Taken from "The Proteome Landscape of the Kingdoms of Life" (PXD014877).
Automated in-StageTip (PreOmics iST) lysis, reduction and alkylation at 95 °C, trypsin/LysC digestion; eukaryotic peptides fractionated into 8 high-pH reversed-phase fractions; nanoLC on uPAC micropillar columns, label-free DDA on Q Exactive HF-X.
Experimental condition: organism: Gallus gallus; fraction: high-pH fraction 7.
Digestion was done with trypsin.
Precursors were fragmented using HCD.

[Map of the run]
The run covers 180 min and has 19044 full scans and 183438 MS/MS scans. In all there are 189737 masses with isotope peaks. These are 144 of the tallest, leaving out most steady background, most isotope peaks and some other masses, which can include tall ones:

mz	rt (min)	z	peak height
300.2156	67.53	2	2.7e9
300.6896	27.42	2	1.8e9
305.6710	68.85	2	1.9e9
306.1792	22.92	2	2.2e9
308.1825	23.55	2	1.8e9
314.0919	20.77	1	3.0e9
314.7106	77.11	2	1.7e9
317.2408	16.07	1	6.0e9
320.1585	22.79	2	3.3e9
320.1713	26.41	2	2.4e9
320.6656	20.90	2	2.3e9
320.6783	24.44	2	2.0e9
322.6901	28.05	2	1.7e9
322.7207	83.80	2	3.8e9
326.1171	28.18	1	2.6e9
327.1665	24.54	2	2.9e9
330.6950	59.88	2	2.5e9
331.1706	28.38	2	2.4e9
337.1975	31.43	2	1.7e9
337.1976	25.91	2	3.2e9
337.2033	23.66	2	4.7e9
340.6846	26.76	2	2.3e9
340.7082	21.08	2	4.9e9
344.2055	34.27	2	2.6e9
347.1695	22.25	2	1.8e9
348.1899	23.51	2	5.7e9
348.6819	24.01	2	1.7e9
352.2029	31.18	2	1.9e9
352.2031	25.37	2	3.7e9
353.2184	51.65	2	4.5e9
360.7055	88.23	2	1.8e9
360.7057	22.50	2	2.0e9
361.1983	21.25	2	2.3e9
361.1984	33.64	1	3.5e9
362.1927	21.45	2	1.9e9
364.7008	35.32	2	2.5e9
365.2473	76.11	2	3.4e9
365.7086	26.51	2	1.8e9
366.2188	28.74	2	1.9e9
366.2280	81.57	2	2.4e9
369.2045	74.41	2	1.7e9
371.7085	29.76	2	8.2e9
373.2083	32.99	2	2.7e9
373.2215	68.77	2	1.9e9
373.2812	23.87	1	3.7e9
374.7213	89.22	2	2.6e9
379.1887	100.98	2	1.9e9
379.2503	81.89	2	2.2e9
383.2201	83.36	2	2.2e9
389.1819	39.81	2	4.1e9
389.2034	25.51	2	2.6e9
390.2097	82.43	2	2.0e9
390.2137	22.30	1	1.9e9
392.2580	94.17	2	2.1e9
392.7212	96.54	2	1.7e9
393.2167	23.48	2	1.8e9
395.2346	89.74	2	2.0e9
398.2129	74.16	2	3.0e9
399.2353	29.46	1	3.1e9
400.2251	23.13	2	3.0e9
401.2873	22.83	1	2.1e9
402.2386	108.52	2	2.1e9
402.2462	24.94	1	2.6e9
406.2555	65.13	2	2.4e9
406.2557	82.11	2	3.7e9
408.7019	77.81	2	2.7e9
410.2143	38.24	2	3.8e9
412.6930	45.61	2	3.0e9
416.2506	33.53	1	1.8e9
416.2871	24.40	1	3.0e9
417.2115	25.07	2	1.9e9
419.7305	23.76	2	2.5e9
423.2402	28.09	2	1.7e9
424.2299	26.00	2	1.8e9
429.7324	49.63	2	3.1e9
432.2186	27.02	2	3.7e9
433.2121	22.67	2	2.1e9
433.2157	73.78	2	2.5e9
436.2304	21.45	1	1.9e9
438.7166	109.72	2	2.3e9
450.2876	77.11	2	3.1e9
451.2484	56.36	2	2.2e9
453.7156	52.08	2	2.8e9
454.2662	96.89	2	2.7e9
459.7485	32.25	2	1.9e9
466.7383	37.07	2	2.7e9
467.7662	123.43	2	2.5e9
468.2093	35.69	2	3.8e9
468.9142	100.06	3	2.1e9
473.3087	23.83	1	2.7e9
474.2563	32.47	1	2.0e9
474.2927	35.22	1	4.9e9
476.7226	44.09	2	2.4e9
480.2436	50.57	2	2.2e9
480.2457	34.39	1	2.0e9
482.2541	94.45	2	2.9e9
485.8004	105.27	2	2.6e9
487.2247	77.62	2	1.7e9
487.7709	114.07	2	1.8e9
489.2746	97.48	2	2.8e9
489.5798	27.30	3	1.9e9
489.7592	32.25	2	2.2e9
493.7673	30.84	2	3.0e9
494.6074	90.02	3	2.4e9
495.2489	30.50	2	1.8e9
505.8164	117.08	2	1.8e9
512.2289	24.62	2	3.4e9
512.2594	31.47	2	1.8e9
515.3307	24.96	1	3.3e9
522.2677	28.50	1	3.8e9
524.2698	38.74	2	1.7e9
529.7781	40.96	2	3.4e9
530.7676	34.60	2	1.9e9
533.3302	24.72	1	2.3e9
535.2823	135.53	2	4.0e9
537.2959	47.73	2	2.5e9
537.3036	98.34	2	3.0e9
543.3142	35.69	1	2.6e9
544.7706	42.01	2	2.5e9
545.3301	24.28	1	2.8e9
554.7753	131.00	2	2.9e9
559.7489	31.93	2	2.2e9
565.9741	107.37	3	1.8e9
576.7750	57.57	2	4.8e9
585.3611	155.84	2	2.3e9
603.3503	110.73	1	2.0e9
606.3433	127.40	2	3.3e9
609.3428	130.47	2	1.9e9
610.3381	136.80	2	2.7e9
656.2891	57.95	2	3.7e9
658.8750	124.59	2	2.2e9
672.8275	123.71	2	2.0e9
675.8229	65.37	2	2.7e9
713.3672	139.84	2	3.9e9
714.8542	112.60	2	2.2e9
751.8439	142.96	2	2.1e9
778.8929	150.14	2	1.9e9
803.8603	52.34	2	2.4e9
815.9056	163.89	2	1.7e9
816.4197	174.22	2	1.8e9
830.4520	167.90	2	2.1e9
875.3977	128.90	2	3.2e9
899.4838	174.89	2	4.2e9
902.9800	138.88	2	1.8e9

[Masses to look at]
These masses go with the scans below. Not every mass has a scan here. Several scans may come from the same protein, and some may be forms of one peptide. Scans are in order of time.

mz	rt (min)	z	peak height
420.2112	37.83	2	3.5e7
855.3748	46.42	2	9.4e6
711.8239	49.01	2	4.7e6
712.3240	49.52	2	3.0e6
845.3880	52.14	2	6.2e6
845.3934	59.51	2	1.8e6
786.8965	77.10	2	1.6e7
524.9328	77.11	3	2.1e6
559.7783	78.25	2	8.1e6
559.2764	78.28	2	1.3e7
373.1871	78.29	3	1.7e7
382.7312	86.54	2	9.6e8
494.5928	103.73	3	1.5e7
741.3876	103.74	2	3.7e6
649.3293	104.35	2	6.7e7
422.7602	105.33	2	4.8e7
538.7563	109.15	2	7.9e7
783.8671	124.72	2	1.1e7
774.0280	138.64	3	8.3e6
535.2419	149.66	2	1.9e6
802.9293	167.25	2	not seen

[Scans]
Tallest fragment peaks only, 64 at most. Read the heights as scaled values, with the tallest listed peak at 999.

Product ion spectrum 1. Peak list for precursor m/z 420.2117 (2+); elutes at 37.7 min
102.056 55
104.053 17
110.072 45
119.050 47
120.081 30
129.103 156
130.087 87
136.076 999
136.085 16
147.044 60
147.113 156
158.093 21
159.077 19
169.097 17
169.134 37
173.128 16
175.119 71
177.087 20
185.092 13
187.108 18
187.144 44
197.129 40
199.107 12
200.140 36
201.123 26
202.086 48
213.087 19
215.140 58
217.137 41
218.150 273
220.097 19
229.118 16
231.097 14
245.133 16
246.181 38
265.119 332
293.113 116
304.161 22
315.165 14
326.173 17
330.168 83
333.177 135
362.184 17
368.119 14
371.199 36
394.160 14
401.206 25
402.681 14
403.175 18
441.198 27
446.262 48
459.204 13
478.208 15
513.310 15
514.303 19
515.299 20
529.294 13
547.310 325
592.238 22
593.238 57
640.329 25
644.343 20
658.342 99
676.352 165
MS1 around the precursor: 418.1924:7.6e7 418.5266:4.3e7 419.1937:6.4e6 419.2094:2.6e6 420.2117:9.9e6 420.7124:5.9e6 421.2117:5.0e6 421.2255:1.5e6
Interpreted peaks:
- 147.113: y1
- 218.150: y2
- 333.177: y3
- 446.262: y4
- 547.310: y5
- 676.352: y6
- 293.113: b2
- 394.160: b3
- 129.103: y1-H2O
- 130.087: y1-NH3
- 200.140: y2-H2O
- 201.123: y2-NH3
- 315.165: y3-H2O
- 529.294: y5-H2O
- 658.342: y6-H2O
- 330.168: y6-NH3^2+
- 265.119: a2
- 187.144: TL-CO internal
- 197.129: TL-H2O internal
- 213.087: ET-H2O internal
- 215.140: TL internal
- 229.118: LD internal
- 231.097: ET internal
- 401.206: TLDA internal
- 102.056: E immonium
- 136.076: Y immonium
Proposed sequence: YETLDAK - fairly confident, 95%
Protein: ATP-dependent zinc metalloprotease YME1L1 (YME1L1, Q5ZIG8)

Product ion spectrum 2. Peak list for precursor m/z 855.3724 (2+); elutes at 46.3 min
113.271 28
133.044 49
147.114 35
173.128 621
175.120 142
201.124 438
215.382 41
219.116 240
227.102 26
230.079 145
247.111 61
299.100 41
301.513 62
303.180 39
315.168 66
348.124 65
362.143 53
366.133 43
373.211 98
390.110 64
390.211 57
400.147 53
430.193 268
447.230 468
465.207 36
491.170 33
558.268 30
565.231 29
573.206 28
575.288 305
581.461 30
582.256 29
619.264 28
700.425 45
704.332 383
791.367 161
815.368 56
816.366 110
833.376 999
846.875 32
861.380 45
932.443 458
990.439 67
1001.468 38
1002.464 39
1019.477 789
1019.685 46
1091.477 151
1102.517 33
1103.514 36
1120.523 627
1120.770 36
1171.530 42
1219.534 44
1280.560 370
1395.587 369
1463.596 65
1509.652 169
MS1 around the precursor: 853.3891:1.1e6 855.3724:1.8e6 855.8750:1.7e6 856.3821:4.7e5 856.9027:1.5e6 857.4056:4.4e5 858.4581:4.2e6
Interpreted peaks:
- 175.120: y1
- 303.180: y2
- 390.211: y3
- 447.230: y4
- 575.288: y5
- 704.332: y6
- 833.376: y7
- 932.443: y8
- 1019.477: y9
- 1120.523: y10
- 1280.560: y11
- 1395.587: y12
- 1509.652: y13
- 201.124: b2
- 315.168: b3
- 430.193: b4
- 558.268: y5-NH3
- 815.368: y7-H2O
- 1001.468: y9-H2O
- 1002.464: y9-NH3
- 1102.517: y10-H2O
- 1103.514: y10-NH3
- 573.206: b5-NH3
- 173.128: a2
- 846.875: p-NH3^2+
- 230.079: ND internal
- 390.110: NDC[Carbamidomethyl] internal
- 133.044: C(cam) immonium
Proposed sequence: SLNDC[Carbamidomethyl]TSVEEQGSQR - confident, 99%
Protein: Pyridoxal-dependent decarboxylase domain-containing protein 1 (PDXDC1, A0A1D5PXN7)

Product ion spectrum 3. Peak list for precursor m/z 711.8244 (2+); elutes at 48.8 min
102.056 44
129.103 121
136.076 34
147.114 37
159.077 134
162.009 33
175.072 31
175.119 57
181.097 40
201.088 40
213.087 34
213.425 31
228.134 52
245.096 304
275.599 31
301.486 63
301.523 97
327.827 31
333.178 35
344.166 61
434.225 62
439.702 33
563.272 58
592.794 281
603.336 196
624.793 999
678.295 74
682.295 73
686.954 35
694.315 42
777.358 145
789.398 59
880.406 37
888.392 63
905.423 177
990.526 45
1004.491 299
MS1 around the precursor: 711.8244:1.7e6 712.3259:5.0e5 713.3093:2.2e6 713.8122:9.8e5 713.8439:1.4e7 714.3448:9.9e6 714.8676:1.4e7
Interpreted peaks:
- 147.114: y1
- 333.178: y3
- 434.225: y4
- 563.272: y5
- 678.295: y6
- 777.358: y7
- 905.423: y8
- 1004.491: y9
- 624.793: y11^2+
- 175.072: b2
- 129.103: y1-H2O
- 888.392: y8-NH3
- 592.794: y11-CH4SO^2+
- 159.077: TG internal
- 228.134: VQ internal
- 245.096: PM[Oxidation] internal
- 344.166: PM[Oxidation]V internal
- 102.056: E immonium
Proposed sequence: SSPM[Oxidation]VQVDETGEK - confident, 99%
Protein: HTH La-type RNA-binding domain-containing protein (RCJMB04_3f2, Q5F449)

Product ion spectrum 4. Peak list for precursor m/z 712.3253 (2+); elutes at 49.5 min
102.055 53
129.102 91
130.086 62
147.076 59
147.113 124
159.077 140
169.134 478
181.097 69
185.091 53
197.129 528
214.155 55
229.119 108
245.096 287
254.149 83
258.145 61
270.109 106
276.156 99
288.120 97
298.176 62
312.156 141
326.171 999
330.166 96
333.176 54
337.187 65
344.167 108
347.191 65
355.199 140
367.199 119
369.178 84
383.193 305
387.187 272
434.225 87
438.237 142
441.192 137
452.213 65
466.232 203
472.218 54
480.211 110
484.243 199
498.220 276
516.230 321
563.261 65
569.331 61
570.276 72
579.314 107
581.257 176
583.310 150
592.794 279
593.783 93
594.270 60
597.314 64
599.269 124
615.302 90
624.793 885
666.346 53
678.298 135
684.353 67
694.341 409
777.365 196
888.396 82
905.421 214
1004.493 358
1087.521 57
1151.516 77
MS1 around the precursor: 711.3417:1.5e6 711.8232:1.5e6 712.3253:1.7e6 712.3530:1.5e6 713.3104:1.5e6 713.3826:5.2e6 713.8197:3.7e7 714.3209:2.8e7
Interpreted peaks:
- 147.113: y1
- 276.156: y2
- 333.176: y3
- 434.225: y4
- 563.261: y5
- 678.298: y6
- 777.365: y7
- 905.421: y8
- 1004.493: y9
- 1151.516: y10
- 624.793: y11^2+
- 129.102: y1-H2O
- 130.086: y1-NH3
- 258.145: y2-H2O
- 888.396: y8-NH3
- 1087.521: y10-CH4SO
- 592.794: y11-CH4SO^2+
- 147.076: a2
- 270.109: ETG-H2O internal
- 288.120: ETG internal
- 344.167: PM[Oxidation]V internal
- 102.055: E immonium
Proposed sequence: SSPM[Oxidation]VQVDETGEK via the M+1 peak - confident, 99%
Protein: HTH La-type RNA-binding domain-containing protein (RCJMB04_3f2, Q5F449)

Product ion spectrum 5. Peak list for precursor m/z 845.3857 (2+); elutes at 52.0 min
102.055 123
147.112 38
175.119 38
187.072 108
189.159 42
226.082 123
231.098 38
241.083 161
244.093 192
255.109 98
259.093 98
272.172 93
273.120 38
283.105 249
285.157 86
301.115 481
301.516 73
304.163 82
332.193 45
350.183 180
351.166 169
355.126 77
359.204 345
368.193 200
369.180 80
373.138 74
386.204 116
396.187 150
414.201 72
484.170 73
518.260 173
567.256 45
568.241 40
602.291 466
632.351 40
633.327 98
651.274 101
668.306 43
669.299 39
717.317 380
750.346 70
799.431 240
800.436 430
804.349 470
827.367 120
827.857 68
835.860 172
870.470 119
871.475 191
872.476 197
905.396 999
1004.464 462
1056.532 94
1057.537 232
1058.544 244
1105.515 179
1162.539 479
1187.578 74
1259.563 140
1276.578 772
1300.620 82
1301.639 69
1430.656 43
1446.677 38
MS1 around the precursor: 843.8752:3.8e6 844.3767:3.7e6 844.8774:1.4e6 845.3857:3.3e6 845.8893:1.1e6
Interpreted peaks:
- 175.119: y1
- 272.172: y2
- 359.204: y3
- 602.291: y6
- 717.317: y7
- 804.349: y8
- 905.396: y9
- 1004.464: y10
- 1105.515: y11
- 1162.539: y12
- 1276.578: y13
- 1446.677: y15
- 244.093: b2
- 301.115: b3
- 414.201: b4
- 1259.563: y13-NH3
- 226.082: b2-H2O
- 283.105: b3-H2O
- 396.187: b4-H2O
- 567.256: b6-H2O
- 568.241: b6-NH3
- 668.306: b7-H2O
- 102.055: a1
- 273.120: a3
- 386.204: a4
- 187.072: AD internal
- 285.157: NGI internal
Proposed sequence: ENGINGTVTSN[Deamidated]GADSPR - confident, 99%
Protein: Translocating chain-associated membrane protein (TRAM, Q8AXQ0)

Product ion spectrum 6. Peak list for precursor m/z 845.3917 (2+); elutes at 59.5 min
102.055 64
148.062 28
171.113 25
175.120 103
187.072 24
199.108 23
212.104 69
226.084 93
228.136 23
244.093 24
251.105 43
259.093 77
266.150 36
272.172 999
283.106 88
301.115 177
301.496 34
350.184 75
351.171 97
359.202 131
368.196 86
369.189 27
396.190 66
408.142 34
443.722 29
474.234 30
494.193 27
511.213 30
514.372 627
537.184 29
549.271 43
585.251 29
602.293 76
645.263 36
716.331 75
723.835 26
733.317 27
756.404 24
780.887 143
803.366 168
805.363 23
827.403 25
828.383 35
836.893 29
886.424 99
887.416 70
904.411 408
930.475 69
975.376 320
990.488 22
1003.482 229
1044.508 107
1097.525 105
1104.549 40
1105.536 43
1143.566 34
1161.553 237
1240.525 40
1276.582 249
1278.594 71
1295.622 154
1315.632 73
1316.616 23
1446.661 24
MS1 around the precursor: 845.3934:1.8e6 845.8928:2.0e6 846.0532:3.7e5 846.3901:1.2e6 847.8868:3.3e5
Same precursor as scan 5, but 7 min later. A modification may sit on another residue here, which would move the fragments between the two sites. The peaks in common include scan 5's b2, b3, y1, y2, y3, y6, y13 and y15.
Interpreted peaks:
- 175.120: y1
- 272.172: y2
- 359.202: y3
- 474.234: y4
- 602.293: y6
- 716.331: y7
- 803.366: y8
- 904.411: y9
- 1003.482: y10
- 1104.549: y11
- 1161.553: y12
- 1276.582: y13
- 1446.661: y15
- 723.835: y15^2+
- 244.093: b2
- 301.115: b3
- 887.416: b9
- 226.084: b2-H2O
- 283.106: b3-H2O
- 396.190: b4-H2O
- 511.213: b5-H2O
- 102.055: a1
- 171.113: GI internal
- 187.072: AD internal
Proposed sequence: ENGIN[Deamidated]GTVTSNGADSPR - confident, 99%
Protein: Translocating chain-associated membrane protein (TRAM, Q8AXQ0)

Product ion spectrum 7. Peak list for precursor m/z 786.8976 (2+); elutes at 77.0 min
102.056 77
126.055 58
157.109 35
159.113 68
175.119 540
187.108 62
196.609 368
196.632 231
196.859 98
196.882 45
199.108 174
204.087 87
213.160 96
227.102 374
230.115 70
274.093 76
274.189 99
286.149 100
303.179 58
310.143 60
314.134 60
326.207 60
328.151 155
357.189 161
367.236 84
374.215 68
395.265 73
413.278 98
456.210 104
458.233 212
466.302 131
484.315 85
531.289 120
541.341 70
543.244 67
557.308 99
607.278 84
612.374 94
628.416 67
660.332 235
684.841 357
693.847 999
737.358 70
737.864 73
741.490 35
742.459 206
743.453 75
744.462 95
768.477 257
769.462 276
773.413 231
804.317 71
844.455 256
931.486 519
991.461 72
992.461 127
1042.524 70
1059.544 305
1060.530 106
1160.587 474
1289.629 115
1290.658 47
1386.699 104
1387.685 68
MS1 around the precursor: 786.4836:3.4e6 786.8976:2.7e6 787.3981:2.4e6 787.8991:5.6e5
Interpreted peaks:
- 175.119: y1
- 274.189: y2
- 531.289: y4
- 660.332: y5
- 773.413: y6
- 844.455: y7
- 931.486: y8
- 1059.544: y9
- 1160.587: y10
- 1289.629: y11
- 1386.699: y12
- 693.847: y12^2+
- 737.358: y13^2+
- 187.108: b2
- 157.109: y1-H2O
- 684.841: y12-H2O^2+
- 159.113: a2
- 199.108: PE-CO internal
- 227.102: PE internal
- 230.115: TQ internal
- 314.134: SPE internal
- 328.151: PET internal
- 456.210: PETQ internal
- 543.244: PETQS internal
- 102.056: E immonium
- 737.864: y13^2+ isotope
Proposed sequence: VSPETQSAIEQEVR - confident, 99%
Protein: ATP-dependent zinc metalloprotease YME1L1 (YME1L1, Q5ZIG8)

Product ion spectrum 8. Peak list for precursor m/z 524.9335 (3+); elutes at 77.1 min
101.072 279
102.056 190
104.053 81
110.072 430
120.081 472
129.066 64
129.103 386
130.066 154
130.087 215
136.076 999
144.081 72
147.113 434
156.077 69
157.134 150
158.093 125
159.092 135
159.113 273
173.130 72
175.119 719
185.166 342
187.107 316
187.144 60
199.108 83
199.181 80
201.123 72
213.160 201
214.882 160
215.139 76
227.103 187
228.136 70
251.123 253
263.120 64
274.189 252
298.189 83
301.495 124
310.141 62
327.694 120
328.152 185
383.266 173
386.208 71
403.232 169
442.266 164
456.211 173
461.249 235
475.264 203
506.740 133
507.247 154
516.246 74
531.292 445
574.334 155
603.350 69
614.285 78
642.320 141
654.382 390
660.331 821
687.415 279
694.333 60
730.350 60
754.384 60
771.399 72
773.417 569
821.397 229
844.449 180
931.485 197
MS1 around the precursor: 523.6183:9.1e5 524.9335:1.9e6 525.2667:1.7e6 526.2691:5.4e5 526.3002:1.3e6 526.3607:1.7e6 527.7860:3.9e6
Same neutral mass as scan 7, in a different charge state and at about the same time. Recurring here: that scan's b2, y1, y2, y4, y5, y6, y7 and y8.
Interpreted peaks:
- 175.119: y1
- 274.189: y2
- 403.232: y3
- 531.292: y4
- 660.331: y5
- 773.417: y6
- 844.449: y7
- 931.485: y8
- 187.107: b2
- 642.320: b6
- 158.093: y1-NH3
- 386.208: y3-NH3
- 159.113: a2
- 310.141: PET-H2O internal
- 328.152: PET internal
- 456.211: PETQ internal
- 101.072: Q immonium
- 102.056: E immonium
Proposed sequence: VSPETQSAIEQEVR - confident, 99%
Protein: ATP-dependent zinc metalloprotease YME1L1 (YME1L1, Q5ZIG8)

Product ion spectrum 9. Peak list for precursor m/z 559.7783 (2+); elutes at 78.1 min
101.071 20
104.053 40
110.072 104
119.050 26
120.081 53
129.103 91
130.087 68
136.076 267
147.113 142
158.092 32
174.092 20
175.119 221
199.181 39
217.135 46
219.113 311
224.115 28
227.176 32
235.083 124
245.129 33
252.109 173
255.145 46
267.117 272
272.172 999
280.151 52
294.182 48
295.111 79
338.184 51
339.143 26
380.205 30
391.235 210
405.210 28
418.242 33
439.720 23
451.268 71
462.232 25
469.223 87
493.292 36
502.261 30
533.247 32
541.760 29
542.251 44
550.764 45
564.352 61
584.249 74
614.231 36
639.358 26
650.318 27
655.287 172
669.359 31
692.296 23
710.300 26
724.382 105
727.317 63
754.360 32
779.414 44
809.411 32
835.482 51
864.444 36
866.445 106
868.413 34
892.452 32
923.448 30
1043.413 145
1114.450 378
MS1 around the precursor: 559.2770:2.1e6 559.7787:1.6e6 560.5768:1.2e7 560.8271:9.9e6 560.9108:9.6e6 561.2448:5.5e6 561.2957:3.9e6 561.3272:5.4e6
Interpreted peaks:
- 147.113: y1
- 294.182: y2
- 391.235: y3
- 779.414: y7
- 866.445: y8
- 502.261: y9^2+
- 252.109: b2
- 339.143: b3
- 614.231: b6
- 727.317: b7
- 129.103: y1-H2O
- 130.087: y1-NH3
- 235.083: b2-NH3
- 710.300: b7-NH3
- 224.115: a2
- 550.764: p-NH3^2+
- 104.053: M immonium
- 110.072: H immonium
- 120.081: F immonium
Proposed sequence: NHSGSMLPFK via the M+1 peak - confident, 99%
Protein: 1-acyl-sn-glycerol-3-phosphate acyltransferase (AGPAT1, A0A8V1AP75)

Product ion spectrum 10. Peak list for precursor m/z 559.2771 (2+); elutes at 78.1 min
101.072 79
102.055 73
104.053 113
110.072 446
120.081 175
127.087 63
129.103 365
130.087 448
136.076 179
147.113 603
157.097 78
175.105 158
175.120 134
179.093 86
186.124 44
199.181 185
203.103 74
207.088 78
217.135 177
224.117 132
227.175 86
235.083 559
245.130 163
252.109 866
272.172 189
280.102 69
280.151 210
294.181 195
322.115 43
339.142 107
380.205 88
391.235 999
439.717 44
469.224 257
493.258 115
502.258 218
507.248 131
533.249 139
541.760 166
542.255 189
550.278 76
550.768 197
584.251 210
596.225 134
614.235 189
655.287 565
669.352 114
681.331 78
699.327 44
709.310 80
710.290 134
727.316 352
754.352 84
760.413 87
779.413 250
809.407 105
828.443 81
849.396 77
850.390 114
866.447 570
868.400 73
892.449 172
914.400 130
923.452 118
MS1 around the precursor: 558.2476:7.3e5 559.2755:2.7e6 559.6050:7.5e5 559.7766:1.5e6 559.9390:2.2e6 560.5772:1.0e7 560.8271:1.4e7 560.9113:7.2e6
Interpreted peaks:
- 147.113: y1
- 294.181: y2
- 391.235: y3
- 779.413: y7
- 866.447: y8
- 502.258: y9^2+
- 252.109: b2
- 339.142: b3
- 614.235: b6
- 727.316: b7
- 129.103: y1-H2O
- 130.087: y1-NH3
- 235.083: b2-NH3
- 322.115: b3-NH3
- 596.225: b6-H2O
- 709.310: b7-H2O
- 710.290: b7-NH3
- 224.117: a2
- 699.327: a7
- 550.278: p-H2O^2+
- 550.768: p-NH3^2+
- 217.135: PF-CO internal
- 245.130: PF internal
- 104.053: M immonium
- 110.072: H immonium
- 120.081: F immonium
Proposed sequence: NHSGSMLPFK - confident, 99%
Protein: 1-acyl-sn-glycerol-3-phosphate acyltransferase (AGPAT1, A0A8V1AP75)

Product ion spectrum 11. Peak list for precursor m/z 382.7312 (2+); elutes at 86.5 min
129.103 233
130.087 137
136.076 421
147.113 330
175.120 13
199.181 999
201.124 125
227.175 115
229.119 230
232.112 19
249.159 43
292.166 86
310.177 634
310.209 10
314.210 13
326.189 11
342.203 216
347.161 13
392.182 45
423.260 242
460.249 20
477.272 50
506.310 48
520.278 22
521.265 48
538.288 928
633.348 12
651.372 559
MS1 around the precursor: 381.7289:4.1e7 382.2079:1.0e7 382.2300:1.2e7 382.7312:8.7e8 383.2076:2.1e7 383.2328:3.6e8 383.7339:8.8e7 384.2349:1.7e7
Interpreted peaks: -
Proposed sequence: no reliable match

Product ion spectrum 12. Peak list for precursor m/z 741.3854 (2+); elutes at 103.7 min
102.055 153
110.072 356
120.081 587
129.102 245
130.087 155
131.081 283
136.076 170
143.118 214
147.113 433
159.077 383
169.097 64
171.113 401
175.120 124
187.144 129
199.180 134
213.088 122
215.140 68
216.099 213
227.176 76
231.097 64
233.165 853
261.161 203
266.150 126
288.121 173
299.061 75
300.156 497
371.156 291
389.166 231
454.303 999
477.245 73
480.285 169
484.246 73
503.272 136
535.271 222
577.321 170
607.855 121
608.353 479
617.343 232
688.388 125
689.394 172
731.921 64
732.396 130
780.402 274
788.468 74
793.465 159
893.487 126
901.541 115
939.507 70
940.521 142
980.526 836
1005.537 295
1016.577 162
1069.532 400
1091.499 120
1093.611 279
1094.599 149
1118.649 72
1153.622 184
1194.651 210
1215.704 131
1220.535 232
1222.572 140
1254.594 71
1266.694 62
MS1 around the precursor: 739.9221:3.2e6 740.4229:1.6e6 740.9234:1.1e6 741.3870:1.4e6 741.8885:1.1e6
Interpreted peaks:
- 147.113: y1
- 480.285: y4
- 617.343: y5
- 780.402: y6
- 893.487: y7
- 980.526: y8
- 1093.611: y9
- 1194.651: y10
- 159.077: b2
- 288.121: b3
- 389.166: b4
- 1222.572: b11
- 129.102: y1-H2O
- 130.087: y1-NH3
- 371.156: b4-H2O
- 484.246: b5-H2O
- 131.081: a2
- 102.055: E immonium
- 110.072: H immonium
- 136.076: Y immonium
Proposed sequence: SAETISLYHYGIK - confident, 99%
Protein: Translocating chain-associated membrane protein (TRAM, Q8AXQ0)

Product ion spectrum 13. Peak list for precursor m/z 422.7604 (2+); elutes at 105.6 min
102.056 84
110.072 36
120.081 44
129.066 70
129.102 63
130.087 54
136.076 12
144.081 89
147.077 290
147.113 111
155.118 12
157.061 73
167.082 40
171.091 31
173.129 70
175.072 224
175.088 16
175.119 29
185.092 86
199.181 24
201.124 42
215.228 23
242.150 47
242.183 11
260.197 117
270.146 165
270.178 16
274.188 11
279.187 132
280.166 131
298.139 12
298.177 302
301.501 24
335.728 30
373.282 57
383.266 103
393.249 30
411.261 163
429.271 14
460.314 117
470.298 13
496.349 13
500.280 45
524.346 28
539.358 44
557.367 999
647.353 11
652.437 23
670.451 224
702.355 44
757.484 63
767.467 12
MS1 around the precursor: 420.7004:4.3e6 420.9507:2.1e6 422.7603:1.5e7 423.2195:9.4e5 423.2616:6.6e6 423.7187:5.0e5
Interpreted peaks:
- 147.113: y1
- 260.197: y2
- 373.282: y3
- 460.314: y4
- 557.367: y5
- 279.187: y5^2+
- 670.451: y6
- 335.728: y6^2+
- 757.484: y7
- 175.072: b2
- 129.102: y1-H2O
- 130.087: y1-NH3
- 539.358: y5-H2O
- 270.178: y5-H2O^2+
- 652.437: y6-H2O
- 157.061: b2-H2O
- 270.146: b3-H2O
- 147.077: a2
- 167.082: PS-H2O internal
- 173.129: SL-CO internal
- 185.092: PS internal
- 201.124: SL internal
- 280.166: SLP-H2O internal
- 298.177: SLP internal
- 411.261: LPSL internal
Proposed sequence: SSLPSLLK - fairly confident, 85%; SSLPSLIK - doubtful, 5%; SSIPSLLK - doubtful, 5%
Protein: ATP-dependent zinc metalloprotease YME1L1 (YME1L1, Q5ZIG8)

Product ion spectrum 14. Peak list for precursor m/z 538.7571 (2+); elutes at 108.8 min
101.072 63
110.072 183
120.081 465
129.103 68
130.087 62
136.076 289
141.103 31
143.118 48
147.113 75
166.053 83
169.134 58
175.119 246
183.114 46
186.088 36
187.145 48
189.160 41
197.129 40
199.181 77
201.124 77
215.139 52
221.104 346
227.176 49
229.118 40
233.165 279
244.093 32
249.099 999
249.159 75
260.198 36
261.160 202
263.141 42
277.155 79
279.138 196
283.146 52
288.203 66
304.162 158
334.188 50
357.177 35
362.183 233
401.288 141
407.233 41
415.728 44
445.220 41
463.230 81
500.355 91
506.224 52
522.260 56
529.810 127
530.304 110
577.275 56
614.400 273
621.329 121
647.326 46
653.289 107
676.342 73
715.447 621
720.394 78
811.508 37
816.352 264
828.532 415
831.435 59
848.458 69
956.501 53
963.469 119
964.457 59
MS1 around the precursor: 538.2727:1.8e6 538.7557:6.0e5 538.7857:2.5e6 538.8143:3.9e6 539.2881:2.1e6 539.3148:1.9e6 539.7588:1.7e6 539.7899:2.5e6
Interpreted peaks:
- 175.119: y1
- 304.162: y2
- 506.224: y4
- 653.289: y5
- 816.352: y6
- 261.160: b2
- 233.165: a2
- 120.081: F immonium
- 136.076: Y immonium
Proposed sequence: LFYFSDER - confident, 98%
Protein: Translocating chain-associated membrane protein (TRAM, Q8AXQ0)

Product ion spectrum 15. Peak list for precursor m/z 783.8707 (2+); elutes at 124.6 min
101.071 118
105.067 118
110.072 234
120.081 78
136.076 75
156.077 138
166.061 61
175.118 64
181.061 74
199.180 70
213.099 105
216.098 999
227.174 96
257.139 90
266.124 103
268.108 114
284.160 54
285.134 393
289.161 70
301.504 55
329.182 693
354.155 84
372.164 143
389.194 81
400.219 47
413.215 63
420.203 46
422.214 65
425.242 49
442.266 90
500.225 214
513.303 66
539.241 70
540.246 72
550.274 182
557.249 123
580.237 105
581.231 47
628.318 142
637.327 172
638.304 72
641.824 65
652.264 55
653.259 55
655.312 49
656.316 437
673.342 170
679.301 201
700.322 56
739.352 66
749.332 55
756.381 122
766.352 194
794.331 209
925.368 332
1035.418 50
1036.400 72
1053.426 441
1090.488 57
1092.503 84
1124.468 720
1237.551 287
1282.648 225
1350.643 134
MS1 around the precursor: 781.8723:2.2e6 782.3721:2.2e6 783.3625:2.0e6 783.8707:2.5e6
Interpreted peaks:
- 175.118: y1
- 289.161: y3
- 420.203: y4
- 580.237: y5
- 679.301: y6
- 794.331: y7
- 925.368: y8
- 1053.426: y9
- 1124.468: y10
- 1237.551: y11
- 1350.643: y12
- 216.098: b2
- 329.182: b3
- 442.266: b4
- 513.303: b5
- 1035.418: y9-H2O
- 1036.400: y9-NH3
- 425.242: b4-NH3
- 199.180: LL-CO internal
- 227.174: LL internal
- 101.071: Q immonium
Proposed sequence: SQLLAQMDVC[Carbamidomethyl]MGGR via the M+1 peak - confident, 99%
Protein: ATP-dependent zinc metalloprotease YME1L1 (YME1L1, Q5ZIG8)

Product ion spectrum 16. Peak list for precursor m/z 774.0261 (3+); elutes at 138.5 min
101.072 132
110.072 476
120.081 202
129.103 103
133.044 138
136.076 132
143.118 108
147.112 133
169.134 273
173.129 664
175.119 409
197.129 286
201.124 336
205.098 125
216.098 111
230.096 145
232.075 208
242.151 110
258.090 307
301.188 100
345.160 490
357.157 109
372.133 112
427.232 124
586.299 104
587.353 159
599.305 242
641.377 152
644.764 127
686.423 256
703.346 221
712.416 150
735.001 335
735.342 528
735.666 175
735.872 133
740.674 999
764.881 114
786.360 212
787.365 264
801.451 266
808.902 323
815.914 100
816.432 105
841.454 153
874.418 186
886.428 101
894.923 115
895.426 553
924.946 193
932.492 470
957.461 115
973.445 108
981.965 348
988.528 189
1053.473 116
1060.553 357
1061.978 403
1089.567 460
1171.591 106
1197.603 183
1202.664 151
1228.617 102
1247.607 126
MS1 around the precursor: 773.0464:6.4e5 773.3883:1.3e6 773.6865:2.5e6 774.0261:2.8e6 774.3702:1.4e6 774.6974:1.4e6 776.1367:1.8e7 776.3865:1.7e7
Interpreted peaks:
- 175.119: y1
- 587.353: y5
- 686.423: y6
- 801.451: y7
- 932.492: y8
- 1060.553: y9
- 1197.603: y10
- 599.305: y10^2+
- 808.902: y14^2+
- 874.418: y15^2+
- 924.946: y16^2+
- 981.965: y17^2+
- 1061.978: y18^2+
- 740.674: y19^3+
- 197.129: b2
- 357.157: b3
- 973.445: y17-NH3^2+
- 1053.473: y18-NH3^2+
- 169.134: a2
- 372.133: PC[Carbamidomethyl]N internal
- 101.072: Q immonium
- 110.072: H immonium
- 120.081: F immonium
- 133.044: C(cam) immonium
Proposed sequence: VPC[Carbamidomethyl]NTMFGSQHQMDVALLDR via the M+1 peak - confident, 99%
Protein: Pyridoxal-dependent decarboxylase domain-containing protein 1 (PDXDC1, A0A1D5PXN7)

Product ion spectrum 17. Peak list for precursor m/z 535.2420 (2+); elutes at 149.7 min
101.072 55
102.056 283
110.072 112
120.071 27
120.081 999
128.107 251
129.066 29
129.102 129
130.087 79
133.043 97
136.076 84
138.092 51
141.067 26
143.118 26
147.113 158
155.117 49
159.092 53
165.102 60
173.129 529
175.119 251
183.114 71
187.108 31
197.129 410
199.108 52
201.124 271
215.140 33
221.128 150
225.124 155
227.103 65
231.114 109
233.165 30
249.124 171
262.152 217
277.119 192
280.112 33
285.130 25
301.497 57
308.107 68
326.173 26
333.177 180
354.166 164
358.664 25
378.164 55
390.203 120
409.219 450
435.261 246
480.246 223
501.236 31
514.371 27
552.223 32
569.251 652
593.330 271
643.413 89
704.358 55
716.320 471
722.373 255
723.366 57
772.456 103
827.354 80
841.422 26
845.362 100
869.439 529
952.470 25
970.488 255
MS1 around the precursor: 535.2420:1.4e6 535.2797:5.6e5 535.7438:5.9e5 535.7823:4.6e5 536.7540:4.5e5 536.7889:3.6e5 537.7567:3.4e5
Interpreted peaks:
- 175.119: y1
- 262.152: y2
- 409.219: y3
- 569.251: y4
- 285.130: y4^2+
- 716.320: y5
- 358.664: y5^2+
- 845.362: y6
- 225.124: b2
- 354.166: b3
- 501.236: b4
- 552.223: y4-NH3
- 827.354: y6-H2O
- 197.129: a2
- 326.173: a3
- 249.124: EF-CO internal
- 277.119: EF internal
- 280.112: FC[Carbamidomethyl]-CO internal
- 308.107: FC[Carbamidomethyl] internal
- 390.203: LEF internal
- 101.072: Q immonium
- 102.056: E immonium
- 120.081: F immonium
- 133.043: C(cam) immonium
Proposed sequence: [Gln->pyro-Glu]-QLEFC[Carbamidomethyl]FSR - confident, 99%
Protein: HTH La-type RNA-binding domain-containing protein (RCJMB04_3f2, Q5F449)
Looks chimeric with: VTFELFADK (2+), giving y1 147.113, b2 201.124, y3 333.177, y4 480.246, y5 593.330, y6 722.373, y7 869.439, y8 970.488

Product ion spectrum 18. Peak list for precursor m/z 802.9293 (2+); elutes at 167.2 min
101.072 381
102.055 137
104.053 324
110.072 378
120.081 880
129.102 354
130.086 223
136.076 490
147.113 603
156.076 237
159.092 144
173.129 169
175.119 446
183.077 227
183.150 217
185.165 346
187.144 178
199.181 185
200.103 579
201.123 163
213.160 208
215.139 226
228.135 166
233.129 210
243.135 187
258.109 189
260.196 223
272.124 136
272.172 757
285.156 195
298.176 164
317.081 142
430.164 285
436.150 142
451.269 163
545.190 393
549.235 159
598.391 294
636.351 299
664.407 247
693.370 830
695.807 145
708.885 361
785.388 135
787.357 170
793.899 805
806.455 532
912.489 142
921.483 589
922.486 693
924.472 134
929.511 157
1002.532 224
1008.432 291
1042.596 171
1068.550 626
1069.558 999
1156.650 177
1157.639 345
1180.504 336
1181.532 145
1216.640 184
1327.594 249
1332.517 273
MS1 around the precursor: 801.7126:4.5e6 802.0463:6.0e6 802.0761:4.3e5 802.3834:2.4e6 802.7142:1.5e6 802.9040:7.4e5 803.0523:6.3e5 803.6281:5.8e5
Interpreted peaks:
- 147.113: y1
- 260.196: y2
- 598.391: y5
- 1216.640: y11
- 708.885: y13^2+
- 129.102: y1-H2O
- 130.086: y1-NH3
- 258.109: b3-H2O
- 101.072: Q immonium
- 120.081: F immonium
Proposed sequence: TSSIFDAAVDPIQLK - leaning, 70%; another sequence or form - doubtful, 30%
Protein: ATP-dependent zinc metalloprotease YME1L1 (YME1L1, Q5ZIG8), if the peptide is right
Looks chimeric with: AQSSQDAVSSM[Oxidation]NLFDLGGQYLR (3+), giving y1 175.119, b2 200.103, y3 451.269, y6 693.370, b8 787.357, y7 806.455, y8 921.483, y9 1068.550

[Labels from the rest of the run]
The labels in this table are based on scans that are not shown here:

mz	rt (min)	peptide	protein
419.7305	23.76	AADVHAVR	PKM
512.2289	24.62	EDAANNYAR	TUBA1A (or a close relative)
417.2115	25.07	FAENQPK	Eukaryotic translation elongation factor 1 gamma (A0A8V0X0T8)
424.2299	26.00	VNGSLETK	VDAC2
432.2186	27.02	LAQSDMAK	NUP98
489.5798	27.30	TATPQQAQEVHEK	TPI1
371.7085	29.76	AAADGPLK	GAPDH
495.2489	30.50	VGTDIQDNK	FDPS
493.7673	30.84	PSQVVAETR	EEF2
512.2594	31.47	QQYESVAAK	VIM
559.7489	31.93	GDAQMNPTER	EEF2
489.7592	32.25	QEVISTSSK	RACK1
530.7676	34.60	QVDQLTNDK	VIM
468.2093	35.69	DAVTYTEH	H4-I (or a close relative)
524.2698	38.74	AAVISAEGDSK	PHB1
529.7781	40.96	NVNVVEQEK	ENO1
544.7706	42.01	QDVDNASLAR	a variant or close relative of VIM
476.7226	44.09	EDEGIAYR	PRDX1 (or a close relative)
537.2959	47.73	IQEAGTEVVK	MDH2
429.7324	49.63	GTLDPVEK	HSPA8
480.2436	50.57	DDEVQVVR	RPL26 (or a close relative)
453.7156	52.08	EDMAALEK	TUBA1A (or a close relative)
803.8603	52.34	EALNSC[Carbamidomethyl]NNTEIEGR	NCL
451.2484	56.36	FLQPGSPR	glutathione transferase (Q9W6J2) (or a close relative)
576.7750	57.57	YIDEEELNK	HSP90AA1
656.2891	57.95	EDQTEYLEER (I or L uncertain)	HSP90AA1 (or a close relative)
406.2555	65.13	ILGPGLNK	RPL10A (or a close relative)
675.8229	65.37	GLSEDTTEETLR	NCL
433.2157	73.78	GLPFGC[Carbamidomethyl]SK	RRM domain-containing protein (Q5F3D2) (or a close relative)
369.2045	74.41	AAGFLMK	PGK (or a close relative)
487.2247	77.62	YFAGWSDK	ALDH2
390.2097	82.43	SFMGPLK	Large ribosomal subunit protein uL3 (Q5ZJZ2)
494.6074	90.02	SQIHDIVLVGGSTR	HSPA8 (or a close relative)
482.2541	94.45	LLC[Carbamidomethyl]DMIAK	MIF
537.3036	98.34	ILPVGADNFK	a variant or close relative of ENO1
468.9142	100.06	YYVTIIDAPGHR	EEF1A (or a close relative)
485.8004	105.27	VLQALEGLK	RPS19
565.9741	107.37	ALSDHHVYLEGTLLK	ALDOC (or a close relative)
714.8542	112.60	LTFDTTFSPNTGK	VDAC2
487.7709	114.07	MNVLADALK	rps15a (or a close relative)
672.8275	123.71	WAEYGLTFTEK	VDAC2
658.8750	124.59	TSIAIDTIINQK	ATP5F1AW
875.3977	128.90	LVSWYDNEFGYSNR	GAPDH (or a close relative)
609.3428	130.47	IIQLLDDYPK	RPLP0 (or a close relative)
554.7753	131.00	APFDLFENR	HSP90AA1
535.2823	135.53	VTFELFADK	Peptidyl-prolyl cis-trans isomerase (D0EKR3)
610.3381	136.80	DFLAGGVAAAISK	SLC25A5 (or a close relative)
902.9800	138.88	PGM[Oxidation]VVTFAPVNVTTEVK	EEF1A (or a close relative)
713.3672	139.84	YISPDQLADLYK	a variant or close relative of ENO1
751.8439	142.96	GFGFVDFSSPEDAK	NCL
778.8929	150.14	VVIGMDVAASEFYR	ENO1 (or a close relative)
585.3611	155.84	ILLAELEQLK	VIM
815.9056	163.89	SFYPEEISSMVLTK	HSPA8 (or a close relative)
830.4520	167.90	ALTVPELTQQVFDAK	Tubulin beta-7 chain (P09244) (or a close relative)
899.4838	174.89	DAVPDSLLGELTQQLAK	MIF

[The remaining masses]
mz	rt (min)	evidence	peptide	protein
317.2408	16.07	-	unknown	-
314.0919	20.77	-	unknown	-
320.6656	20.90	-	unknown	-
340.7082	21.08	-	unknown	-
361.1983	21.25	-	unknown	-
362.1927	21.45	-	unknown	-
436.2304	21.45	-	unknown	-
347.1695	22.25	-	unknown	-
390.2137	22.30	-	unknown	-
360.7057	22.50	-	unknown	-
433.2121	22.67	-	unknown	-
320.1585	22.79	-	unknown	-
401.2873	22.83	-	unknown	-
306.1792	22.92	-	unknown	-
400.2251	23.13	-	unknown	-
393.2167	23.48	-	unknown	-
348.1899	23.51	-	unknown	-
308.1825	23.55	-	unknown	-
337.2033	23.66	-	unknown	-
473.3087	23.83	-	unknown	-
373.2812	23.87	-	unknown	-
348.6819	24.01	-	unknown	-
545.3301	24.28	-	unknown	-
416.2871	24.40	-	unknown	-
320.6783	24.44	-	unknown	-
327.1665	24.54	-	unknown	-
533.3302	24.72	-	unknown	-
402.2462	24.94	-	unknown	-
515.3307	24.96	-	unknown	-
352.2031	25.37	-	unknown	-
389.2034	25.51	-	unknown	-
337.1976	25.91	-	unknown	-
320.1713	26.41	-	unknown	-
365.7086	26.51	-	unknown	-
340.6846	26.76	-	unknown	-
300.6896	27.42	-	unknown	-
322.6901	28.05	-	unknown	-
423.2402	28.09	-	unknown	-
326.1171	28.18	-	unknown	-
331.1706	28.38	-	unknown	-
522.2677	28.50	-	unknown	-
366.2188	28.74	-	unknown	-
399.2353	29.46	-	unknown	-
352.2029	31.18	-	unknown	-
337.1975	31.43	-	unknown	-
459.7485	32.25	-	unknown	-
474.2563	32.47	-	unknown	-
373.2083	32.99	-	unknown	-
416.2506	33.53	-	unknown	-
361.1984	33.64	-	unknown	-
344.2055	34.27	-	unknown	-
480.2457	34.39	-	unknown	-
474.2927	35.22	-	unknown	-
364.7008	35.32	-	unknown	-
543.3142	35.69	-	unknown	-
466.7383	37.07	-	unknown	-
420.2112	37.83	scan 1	YETLDAK	YME1L1
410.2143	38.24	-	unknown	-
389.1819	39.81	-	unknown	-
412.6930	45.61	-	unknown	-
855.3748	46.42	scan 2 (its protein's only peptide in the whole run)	SLNDC[Carbamidomethyl]TSVEEQGSQR	PDXDC1 (rests on one peptide)
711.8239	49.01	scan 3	SSPM[Oxidation]VQVDETGEK	HTH La-type RNA-binding domain-containing protein (Q5F449)
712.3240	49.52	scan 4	SSPM[Oxidation]VQVDETGEK via the M+1 peak	HTH La-type RNA-binding domain-containing protein (Q5F449)
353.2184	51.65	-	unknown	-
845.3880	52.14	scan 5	ENGINGTVTSN[Deamidated]GADSPR	TRAM
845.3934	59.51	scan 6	ENGIN[Deamidated]GTVTSNGADSPR	TRAM
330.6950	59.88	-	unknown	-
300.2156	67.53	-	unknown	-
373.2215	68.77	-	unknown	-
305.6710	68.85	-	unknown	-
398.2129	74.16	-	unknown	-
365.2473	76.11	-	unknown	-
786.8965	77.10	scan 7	VSPETQSAIEQEVR	YME1L1
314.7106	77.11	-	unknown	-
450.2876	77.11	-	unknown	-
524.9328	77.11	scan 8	VSPETQSAIEQEVR	YME1L1
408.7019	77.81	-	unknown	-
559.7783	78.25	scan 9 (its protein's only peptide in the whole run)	NHSGSMLPFK via the M+1 peak	AGPAT1 (rests on one peptide)
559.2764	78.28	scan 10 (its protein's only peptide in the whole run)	NHSGSMLPFK	AGPAT1 (rests on one peptide)
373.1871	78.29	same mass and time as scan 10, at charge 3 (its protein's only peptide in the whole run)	NHSGSMLPFK	AGPAT1 (rests on one peptide)
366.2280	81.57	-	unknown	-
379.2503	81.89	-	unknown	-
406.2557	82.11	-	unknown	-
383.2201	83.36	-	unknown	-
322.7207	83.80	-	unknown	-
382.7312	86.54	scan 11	unknown	-
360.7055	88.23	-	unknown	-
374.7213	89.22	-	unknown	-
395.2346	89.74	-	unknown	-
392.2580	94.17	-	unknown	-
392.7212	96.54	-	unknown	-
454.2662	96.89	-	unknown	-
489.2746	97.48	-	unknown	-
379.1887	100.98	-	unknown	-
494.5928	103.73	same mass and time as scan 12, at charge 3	SAETISLYHYGIK	TRAM
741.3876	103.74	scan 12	SAETISLYHYGIK	TRAM
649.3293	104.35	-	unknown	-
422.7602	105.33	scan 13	SSLPSLLK	YME1L1
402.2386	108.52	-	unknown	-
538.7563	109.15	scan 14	LFYFSDER	TRAM
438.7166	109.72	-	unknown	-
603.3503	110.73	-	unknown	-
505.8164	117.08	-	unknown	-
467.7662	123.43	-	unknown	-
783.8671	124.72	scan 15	SQLLAQMDVC[Carbamidomethyl]MGGR via the M+1 peak	YME1L1
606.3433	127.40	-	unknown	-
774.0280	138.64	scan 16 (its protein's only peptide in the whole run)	VPC[Carbamidomethyl]NTMFGSQHQMDVALLDR via the M+1 peak	PDXDC1 (rests on one peptide)
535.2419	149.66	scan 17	[Gln->pyro-Glu]-QLEFC[Carbamidomethyl]FSR	HTH La-type RNA-binding domain-containing protein (Q5F449)
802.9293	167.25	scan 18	TSSIFDAAVDPIQLK (uncertain)	YME1L1, if the peptide is right
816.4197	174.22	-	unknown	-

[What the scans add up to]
- Scans 1, 7, 8, 13 and 15: 4 peptides of ATP-dependent zinc metalloprotease YME1L1 (YME1L1, Q5ZIG8). These scans cover residues 171-178, 594-607, 658-671 and 702-708 of its 722 residues. Scan 18 may belong here too.
- Scans 2 and 16: 2 peptides of Pyridoxal-dependent decarboxylase domain-containing protein 1 (PDXDC1, A0A1D5PXN7). These scans cover residues 205-224 and 777-791 of its 791 residues.
- Scans 3, 4 and 17: 2 peptides of HTH La-type RNA-binding domain-containing protein (RCJMB04_3f2, Q5F449). These scans cover residues 126-133 and 179-191 of its 751 residues.
- Scans 5, 6, 12 and 14: 3 peptides of Translocating chain-associated membrane protein (TRAM, Q8AXQ0). These scans cover residues 66-78, 238-245 and 351-367 of its 374 residues.